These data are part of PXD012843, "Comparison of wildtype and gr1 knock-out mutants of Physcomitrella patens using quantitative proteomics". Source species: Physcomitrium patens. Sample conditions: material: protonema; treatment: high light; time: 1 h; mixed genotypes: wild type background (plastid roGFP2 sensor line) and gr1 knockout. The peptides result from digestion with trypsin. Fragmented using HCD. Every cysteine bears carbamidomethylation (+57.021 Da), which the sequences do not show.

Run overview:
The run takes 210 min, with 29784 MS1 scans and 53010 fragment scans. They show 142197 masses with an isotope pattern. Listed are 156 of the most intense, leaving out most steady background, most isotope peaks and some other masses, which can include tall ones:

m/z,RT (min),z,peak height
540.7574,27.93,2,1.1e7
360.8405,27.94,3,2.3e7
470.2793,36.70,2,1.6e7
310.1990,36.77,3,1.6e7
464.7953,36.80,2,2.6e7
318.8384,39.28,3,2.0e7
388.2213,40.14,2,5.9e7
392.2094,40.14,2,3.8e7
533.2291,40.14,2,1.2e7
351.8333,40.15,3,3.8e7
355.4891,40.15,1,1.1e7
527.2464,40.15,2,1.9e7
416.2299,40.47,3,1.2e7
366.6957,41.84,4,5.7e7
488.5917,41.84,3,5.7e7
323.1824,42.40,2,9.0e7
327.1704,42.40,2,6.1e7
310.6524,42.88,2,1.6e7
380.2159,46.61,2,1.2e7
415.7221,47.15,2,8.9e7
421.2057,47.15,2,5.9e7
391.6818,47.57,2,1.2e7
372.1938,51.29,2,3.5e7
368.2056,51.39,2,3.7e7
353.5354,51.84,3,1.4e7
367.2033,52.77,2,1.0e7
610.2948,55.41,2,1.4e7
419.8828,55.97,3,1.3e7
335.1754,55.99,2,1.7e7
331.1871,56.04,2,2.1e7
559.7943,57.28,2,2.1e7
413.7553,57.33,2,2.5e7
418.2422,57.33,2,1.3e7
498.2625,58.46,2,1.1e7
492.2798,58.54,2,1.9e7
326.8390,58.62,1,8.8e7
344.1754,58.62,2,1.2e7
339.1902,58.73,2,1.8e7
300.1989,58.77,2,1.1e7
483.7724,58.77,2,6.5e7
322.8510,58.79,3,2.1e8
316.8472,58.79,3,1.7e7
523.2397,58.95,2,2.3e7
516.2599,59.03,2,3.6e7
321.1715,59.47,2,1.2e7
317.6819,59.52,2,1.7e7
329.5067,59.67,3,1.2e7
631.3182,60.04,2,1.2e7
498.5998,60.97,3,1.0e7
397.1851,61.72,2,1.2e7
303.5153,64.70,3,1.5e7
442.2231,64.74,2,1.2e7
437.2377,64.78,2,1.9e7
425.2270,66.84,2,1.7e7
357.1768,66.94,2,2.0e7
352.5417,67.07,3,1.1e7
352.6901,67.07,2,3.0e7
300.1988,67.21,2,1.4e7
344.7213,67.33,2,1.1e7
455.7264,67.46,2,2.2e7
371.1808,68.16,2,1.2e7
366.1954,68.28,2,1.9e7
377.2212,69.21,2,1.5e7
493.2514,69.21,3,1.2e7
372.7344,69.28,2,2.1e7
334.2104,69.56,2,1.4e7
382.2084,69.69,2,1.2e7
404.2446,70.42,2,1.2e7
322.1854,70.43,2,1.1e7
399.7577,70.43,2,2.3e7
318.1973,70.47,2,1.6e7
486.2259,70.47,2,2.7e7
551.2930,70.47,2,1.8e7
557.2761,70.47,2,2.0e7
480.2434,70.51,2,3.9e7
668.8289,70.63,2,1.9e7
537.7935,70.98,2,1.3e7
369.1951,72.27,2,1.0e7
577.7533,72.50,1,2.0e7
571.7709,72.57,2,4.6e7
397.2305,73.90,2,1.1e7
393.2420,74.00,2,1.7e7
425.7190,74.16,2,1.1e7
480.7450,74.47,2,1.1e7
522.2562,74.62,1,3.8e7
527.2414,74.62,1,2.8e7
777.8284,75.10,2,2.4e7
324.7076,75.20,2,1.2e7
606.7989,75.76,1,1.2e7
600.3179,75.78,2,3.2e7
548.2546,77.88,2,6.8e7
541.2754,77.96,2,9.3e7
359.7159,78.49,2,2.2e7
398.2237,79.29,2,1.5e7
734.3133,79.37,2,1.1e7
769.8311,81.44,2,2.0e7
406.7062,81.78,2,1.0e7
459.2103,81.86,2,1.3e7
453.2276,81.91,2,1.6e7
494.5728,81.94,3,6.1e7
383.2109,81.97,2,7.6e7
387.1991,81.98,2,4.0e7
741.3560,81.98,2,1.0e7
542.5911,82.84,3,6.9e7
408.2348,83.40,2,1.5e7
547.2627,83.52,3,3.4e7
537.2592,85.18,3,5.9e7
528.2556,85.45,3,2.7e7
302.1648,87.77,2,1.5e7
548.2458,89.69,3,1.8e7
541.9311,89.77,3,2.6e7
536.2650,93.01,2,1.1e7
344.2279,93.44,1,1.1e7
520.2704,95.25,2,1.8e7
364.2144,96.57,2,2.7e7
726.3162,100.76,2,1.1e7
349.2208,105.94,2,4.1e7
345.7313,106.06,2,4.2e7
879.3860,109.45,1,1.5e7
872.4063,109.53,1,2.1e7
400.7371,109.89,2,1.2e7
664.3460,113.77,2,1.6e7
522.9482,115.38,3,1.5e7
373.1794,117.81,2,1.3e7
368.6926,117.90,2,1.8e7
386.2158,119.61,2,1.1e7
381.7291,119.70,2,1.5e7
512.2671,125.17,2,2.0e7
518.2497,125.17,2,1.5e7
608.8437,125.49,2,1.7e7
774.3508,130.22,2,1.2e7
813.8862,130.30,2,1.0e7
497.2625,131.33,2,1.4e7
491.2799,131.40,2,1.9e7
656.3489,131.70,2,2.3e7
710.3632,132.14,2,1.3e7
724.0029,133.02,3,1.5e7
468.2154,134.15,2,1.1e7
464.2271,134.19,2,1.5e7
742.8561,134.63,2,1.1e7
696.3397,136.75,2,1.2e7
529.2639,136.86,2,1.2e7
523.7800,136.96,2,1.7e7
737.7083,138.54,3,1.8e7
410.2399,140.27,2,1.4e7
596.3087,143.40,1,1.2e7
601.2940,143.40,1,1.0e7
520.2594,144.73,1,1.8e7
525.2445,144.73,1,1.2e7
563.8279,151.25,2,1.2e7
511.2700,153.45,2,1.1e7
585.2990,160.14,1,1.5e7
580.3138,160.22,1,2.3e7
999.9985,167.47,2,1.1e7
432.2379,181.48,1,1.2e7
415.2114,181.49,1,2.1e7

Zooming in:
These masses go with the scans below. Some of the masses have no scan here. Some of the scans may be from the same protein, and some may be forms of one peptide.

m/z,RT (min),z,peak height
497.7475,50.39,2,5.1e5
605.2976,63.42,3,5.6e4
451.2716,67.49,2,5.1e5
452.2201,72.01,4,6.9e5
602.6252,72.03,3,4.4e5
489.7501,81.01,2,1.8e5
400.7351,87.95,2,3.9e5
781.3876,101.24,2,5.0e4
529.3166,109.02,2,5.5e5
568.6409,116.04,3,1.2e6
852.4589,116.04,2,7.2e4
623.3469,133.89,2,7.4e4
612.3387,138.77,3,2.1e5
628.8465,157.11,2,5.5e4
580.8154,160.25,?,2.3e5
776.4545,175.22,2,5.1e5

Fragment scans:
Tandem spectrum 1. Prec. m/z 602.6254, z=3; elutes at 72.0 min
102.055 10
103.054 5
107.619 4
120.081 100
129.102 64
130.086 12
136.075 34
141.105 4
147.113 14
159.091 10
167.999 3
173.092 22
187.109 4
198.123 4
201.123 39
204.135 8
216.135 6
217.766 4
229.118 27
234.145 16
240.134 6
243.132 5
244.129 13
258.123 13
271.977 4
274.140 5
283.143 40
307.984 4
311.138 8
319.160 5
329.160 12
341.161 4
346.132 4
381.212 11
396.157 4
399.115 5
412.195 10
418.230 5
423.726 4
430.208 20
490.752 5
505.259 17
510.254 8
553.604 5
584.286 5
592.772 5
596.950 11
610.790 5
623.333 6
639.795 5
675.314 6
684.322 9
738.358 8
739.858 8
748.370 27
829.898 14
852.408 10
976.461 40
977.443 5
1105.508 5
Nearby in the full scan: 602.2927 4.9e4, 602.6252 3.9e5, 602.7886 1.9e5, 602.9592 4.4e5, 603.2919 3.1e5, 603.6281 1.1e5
Matches: {"FYKEEEKNDIEFSK": "99%"}
Peak annotations:
147.113  y1 +K
234.145  y2 +S
381.212  y3 +F
510.254  y4 +E
623.333  y5 +I
738.358  y6 +D
852.408  y7 +N
490.752  y8(2+) +K
684.322  y11(2+) +EEE
748.370  y12(2+) +K
829.898  y13(2+) +Y
553.604  y13(3+)
311.138  b2 +FY
129.102  y1-H2O
130.086  y1-NH3
216.135  y2-H2O
610.790  y10-H2O(2+)
675.314  y11-H2O(2+)
739.858  y12-NH3(2+)
639.795  b10-H2O(2+)
283.143  a2
596.950  parent-NH3(3+)
201.123  int. DI-CO
229.118  int. DI
243.132  int. IE
102.055  immonium E
120.081  immonium F
136.075  immonium Y

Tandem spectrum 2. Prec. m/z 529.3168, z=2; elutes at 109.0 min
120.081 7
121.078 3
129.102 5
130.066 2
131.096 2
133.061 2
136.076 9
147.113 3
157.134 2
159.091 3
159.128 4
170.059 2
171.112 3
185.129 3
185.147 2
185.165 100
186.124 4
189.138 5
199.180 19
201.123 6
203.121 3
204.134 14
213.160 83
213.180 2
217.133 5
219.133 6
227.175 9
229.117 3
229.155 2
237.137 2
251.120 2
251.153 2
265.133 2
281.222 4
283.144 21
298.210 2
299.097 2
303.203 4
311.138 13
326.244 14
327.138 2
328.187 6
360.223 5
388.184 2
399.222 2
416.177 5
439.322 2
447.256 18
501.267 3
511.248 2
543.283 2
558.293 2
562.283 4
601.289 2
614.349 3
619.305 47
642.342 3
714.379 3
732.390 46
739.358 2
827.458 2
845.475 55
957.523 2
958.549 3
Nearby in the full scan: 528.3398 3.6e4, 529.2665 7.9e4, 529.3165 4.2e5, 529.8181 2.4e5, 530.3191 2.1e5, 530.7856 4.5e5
Matches: {"VLLIGDSGVGK": "20%", "VIILGDSGVGK": "20%"}
Peak annotations, taking the likeliest candidate:
147.113  y1 +K
204.134  y2 +G
303.203  y3 +V
360.223  y4 +G
447.256  y5 +S
562.283  y6 +D
619.305  y7 +G
732.390  y8 +I
845.475  y9 +L
958.549  y10 +L
213.160  b2 +VL
326.244  b3 +L
439.322  b4 +I
129.102  y1-H2O
186.124  y2-H2O
601.289  y7-H2O
714.379  y8-H2O
827.458  y9-H2O
185.165  a2
171.112  int. IG
199.180  int. LL-CO
227.175  int. LL
399.222  int. LIGD

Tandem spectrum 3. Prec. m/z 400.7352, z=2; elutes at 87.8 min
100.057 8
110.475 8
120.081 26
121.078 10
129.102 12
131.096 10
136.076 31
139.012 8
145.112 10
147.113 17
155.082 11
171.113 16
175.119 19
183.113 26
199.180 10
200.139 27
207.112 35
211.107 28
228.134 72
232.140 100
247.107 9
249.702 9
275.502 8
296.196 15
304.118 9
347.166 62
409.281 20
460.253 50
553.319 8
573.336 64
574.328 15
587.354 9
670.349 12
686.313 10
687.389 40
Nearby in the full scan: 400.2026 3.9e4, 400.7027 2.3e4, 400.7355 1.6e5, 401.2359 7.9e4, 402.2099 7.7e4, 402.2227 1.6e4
Matches: {"LNLIDGR": "99%"}
Peak annotations:
175.119  y1 +R
232.140  y2 +G
347.166  y3 +D
460.253  y4 +I
573.336  y5 +L
228.134  b2 +LN
670.349  y6-NH3
211.107  b2-NH3
200.139  a2

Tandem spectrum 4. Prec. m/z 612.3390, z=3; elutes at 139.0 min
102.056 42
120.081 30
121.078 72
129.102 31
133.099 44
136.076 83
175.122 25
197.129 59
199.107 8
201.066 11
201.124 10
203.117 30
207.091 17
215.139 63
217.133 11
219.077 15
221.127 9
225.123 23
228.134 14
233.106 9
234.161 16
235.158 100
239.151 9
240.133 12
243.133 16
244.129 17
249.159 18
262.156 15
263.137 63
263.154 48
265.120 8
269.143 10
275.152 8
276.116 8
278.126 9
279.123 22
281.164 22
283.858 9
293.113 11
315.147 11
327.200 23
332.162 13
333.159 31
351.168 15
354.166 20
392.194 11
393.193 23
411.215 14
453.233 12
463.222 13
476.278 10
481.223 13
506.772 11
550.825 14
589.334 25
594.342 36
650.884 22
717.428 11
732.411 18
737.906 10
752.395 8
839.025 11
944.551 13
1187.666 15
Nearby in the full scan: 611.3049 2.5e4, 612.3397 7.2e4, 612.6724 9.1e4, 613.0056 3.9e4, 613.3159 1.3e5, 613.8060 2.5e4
Matches: {"ELEYLSGVVQKPTKPF": "99%"}
Peak annotations:
263.137  y2 +PF
589.334  y5 +PTK
717.428  y6 +K
944.551  y8 +VQ
550.825  y10(2+) +GV
1187.666  y11 +S
594.342  y11(2+)
650.884  y12(2+) +L
732.411  y13(2+) +Y
243.133  b2 +EL
225.123  b2-H2O
354.166  b3-H2O
102.056  a1
215.139  a2
244.129  int. SGV
327.200  int. VVQ
120.081  immonium F
136.076  immonium Y

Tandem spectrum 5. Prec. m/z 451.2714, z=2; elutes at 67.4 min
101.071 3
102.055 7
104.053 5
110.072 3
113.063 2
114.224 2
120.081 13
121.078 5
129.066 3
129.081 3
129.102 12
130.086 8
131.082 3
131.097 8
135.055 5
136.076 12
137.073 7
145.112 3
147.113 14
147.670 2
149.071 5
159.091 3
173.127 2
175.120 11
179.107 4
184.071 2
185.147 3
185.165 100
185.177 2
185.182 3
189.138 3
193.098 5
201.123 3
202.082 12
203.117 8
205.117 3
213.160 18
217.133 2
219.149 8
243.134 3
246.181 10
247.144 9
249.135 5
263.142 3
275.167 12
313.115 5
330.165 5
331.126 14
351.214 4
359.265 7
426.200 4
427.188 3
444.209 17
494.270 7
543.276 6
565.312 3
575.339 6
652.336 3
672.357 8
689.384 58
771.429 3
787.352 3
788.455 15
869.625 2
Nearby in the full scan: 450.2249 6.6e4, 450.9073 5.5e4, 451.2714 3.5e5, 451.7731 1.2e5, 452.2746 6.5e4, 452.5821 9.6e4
Matches: {"LVNSELVK": "99%"}
Peak annotations:
147.113  y1 +K
246.181  y2 +V
359.265  y3 +L
575.339  y5 +SE
689.384  y6 +N
788.455  y7 +V
213.160  b2 +LV
543.276  b5 +NSE
129.102  y1-H2O
130.086  y1-NH3
672.357  y6-NH3
771.429  y7-NH3
185.165  a2
184.071  int. NS-H2O
202.082  int. NS
243.134  int. EL
313.115  int. NSE-H2O
330.165  int. SEL
331.126  int. NSE
444.209  int. NSEL
102.055  immonium E

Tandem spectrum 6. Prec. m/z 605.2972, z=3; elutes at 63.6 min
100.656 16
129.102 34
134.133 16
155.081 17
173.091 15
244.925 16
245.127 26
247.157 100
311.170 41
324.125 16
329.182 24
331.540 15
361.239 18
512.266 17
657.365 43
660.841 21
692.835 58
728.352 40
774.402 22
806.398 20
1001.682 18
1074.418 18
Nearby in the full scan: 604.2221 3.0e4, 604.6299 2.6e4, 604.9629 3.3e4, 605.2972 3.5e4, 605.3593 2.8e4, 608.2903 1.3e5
Matches: {"EAGVAPDRPM[Oxidation]DPAVQSR isolated at M+2": "90%"}
Peak annotations:
657.365  y6
692.835  y12(2+)
728.352  y13(2+) +A
806.398  y15(2+) +GV
245.127  y2-NH3
774.402  y15-CH4SO(2+)
173.091  a2

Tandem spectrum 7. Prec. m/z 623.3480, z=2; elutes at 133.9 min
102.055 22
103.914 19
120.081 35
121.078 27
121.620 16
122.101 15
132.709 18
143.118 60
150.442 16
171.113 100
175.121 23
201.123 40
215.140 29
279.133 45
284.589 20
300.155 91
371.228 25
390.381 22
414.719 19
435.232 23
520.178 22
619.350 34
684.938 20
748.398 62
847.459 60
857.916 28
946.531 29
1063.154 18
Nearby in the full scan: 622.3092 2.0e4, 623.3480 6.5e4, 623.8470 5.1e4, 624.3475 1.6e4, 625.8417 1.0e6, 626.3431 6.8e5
Matches: {"VAEVVEALRPY": "99%"}
Peak annotations:
279.133  y2 +PY
435.232  y3 +R
619.350  y5 +AL
748.398  y6 +E
847.459  y7 +V
946.531  y8 +V
171.113  b2 +VA
300.155  b3 +E
143.118  a2
102.055  immonium E

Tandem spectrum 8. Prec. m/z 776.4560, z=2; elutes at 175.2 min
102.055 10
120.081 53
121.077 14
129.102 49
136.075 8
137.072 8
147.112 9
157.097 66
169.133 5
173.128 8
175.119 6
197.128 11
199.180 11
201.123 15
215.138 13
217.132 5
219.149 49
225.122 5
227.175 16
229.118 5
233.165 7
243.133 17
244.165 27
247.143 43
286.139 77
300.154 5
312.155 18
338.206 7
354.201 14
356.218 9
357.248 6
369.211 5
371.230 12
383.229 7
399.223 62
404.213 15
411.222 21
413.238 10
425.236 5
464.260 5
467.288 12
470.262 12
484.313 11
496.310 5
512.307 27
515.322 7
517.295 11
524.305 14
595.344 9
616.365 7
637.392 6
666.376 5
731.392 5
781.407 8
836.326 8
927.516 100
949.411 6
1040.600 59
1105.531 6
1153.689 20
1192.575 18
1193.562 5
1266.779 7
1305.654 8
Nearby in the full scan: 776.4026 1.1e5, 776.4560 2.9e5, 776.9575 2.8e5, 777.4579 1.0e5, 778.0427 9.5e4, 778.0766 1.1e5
Matches: {"GVELILPVDVIAADK": "99%"}
Peak annotations:
147.112  y1 +K
404.213  y4 +AAD
517.295  y5 +I
616.365  y6 +V
731.392  y7 +D
927.516  y9 +PV
464.260  y9(2+)
1040.600  y10 +L
1153.689  y11 +I
157.097  b2 +GV
286.139  b3 +E
399.223  b4 +L
512.307  b5 +I
129.102  a2
371.230  a4
484.313  a5
169.133  int. PV-CO
197.128  int. PV
199.180  int. LI-CO
201.123  int. VE-CO
215.138  int. EL-CO
225.122  int. EL-H2O
227.175  int. LI
229.118  int. VE
243.133  int. EL
312.155  int. PVD
338.206  int. ELI-H2O
356.218  int. ELI
411.222  int. PVDV
425.236  int. LPVD
524.305  int. PVDVI
595.344  int. PVDVIA
102.055  immonium E

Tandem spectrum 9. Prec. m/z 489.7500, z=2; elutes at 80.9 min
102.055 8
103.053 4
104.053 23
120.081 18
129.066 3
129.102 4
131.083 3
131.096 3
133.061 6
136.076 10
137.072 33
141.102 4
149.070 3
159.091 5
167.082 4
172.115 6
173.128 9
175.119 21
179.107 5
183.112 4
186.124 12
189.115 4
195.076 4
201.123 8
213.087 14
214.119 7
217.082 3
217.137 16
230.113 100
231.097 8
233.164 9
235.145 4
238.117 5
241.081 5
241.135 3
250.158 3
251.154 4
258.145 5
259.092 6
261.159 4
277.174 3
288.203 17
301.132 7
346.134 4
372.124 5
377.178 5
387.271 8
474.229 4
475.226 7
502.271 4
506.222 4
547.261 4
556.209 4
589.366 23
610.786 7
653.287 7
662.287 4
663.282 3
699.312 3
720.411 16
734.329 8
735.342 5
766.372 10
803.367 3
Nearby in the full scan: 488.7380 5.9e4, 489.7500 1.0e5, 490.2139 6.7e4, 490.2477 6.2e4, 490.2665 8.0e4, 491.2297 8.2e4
Matches: {"EEMTTVLR": "98%"}
Peak annotations:
175.119  y1 +R
288.203  y2 +L
387.271  y3 +V
589.366  y5 +TT
720.411  y6 +M
259.092  b2 +EE
241.081  b2-H2O
372.124  b3-H2O
102.055  a1
231.097  a2
104.053  immonium M

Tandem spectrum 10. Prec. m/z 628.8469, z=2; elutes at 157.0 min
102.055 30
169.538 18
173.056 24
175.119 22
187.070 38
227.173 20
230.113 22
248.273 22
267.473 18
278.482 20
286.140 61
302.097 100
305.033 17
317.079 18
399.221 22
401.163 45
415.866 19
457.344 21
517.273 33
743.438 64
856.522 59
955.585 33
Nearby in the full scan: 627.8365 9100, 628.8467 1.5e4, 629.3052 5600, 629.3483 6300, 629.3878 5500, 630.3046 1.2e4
Matches: {"EGDVLLLENVR": "98%"}
Peak annotations:
175.119  y1 +R
517.273  y4 +ENV
743.438  y6 +LL
856.522  y7 +L
955.585  y8 +V
187.070  b2 +EG
302.097  b3 +D
401.163  b4 +V
102.055  a1
173.056  int. GD
227.173  int. LL

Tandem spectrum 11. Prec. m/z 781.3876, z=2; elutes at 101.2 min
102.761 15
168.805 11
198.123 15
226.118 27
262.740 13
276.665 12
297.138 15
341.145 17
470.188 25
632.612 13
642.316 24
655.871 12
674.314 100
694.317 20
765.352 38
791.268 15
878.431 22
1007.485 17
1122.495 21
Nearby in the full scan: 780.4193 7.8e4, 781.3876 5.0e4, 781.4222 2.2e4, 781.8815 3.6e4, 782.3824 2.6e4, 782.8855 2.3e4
Matches: {"ITPQDEIAGM[Oxidation]DVTR": "90%"}
Peak annotations:
694.317  y6
765.352  y7 +A
878.431  y8 +I
1007.485  y9 +E
1122.495  y10 +D
674.314  y12(2+) +PQ
642.316  y12-CH4SO(2+)
198.123  int. PQ-CO
226.118  int. PQ
341.145  int. PQD
470.188  int. PQDE

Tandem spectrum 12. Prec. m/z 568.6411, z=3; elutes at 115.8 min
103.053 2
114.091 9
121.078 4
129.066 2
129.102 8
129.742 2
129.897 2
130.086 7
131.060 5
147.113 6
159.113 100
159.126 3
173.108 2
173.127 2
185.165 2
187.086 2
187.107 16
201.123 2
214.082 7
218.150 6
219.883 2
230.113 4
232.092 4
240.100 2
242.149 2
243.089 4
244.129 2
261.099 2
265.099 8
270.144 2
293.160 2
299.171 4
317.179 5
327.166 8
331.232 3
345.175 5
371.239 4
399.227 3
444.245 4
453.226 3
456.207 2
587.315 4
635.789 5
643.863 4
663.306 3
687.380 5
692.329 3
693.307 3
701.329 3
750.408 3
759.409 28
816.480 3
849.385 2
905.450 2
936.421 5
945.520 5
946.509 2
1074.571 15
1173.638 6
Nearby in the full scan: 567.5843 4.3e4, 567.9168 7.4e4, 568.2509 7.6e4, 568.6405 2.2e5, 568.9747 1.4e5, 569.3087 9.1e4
Matches: {"SVGSSLVEEDKIELAK": "99%"}
Peak annotations:
147.113  y1 +K
218.150  y2 +A
331.232  y3 +L
816.480  y7
945.520  y8 +E
1074.571  y9 +E
1173.638  y10 +V
587.315  y10(2+)
643.863  y11(2+) +L
687.380  y12(2+) +S
759.409  y14(2+) +GS
187.107  b2 +SV
244.129  b3 +G
129.102  y1-H2O
130.086  y1-NH3
201.123  y2-NH3
750.408  y14-H2O(2+)
159.113  a2
214.082  int. GSS-H2O
232.092  int. GSS
345.175  int. GSSL

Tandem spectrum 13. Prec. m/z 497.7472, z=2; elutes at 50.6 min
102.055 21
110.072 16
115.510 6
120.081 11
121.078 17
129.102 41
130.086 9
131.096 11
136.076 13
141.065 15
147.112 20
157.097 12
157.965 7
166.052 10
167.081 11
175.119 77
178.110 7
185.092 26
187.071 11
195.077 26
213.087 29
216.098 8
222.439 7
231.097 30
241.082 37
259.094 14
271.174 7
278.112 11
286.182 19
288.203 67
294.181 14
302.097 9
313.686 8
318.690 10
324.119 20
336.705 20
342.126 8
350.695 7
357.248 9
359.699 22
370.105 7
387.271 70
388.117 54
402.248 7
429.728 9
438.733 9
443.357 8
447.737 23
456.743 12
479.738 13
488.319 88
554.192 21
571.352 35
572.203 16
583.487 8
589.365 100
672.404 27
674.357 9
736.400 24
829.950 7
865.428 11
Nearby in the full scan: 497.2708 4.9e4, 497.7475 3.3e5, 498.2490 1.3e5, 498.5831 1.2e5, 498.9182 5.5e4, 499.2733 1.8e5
Relative to scan 9, this peptide measures about 15.99 Da heavier. Shared peaks include scan 9's b2, y1, y2, y3 and y5. Moved by the same mass: scan 9's y6 to 736.400.
Matches: {"EEM[Oxidation]TTVLR": "99%"}
Peak annotations:
175.119  y1 +R
288.203  y2 +L
387.271  y3 +V
488.319  y4 +T
589.365  y5 +T
736.400  y6 +M[Oxidation]
259.094  b2 +EE
271.174  y2-NH3
571.352  y5-H2O
286.182  y5-H2O(2+)
672.404  y6-CH4SO
359.699  y6-H2O(2+)
241.082  b2-H2O
388.117  b3-H2O
102.055  a1
231.097  a2

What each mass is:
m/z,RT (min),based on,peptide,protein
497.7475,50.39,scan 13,EEM[Oxidation]TTVLR,60S ribosomal protein L36 (A0A2K1LAK2)
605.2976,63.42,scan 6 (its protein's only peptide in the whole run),EAGVAPDRPM[Oxidation]DPAVQSR isolated at M+2,non-specific serine/threonine protein kinase (A0A7I4CJY4) (rests on one peptide)
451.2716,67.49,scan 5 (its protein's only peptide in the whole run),LVNSELVK,HVA22-like protein (A9TSJ5) (rests on one peptide)
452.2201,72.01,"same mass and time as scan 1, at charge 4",FYKEEEKNDIEFSK,Phosphoglycerate kinase (A0A7I4AIP7)
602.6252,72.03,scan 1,FYKEEEKNDIEFSK,Phosphoglycerate kinase (A0A7I4AIP7)
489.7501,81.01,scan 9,EEMTTVLR,60S ribosomal protein L36 (A0A2K1LAK2)
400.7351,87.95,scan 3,LNLIDGR,Ammonium transporter (A9U3R5)
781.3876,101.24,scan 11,ITPQDEIAGM[Oxidation]DVTR,Ammonium transporter (A9U3R5)
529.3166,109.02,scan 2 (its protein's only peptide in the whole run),VLLIGDSGVGK (only a guess),"Rab18/RabC-family small GTPase (A0A2K1IAP8), if the peptide is right (rests on one peptide)"
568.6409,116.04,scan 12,SVGSSLVEEDKIELAK,Phosphoglycerate kinase (A0A7I4AIP7)
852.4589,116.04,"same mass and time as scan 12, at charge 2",SVGSSLVEEDKIELAK,Phosphoglycerate kinase (A0A7I4AIP7)
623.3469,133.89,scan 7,VAEVVEALRPY,FAD-binding PCMH-type domain-containing protein (A0A2K1JIL7)
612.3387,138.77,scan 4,ELEYLSGVVQKPTKPF,Phosphoglycerate kinase (A0A7I4AIP7)
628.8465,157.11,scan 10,EGDVLLLENVR,Phosphoglycerate kinase (A0A7I4AIP7)
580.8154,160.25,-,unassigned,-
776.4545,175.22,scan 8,GVELILPVDVIAADK,Phosphoglycerate kinase (A0A7I4AIP7)

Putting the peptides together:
- Scans 1, 4, 8, 10 and 12: 5 peptides of Phosphoglycerate kinase (LOC112290663, A0A7I4AIP7). These scans cover residues 304-328, 371-386, 429-444 and 454-468 of its 597 residues.
- Scans 3 and 11: 2 peptides of Ammonium transporter (LOC112274235, A9U3R5). These scans cover residues 35-41 and 458-471 of its 505 residues.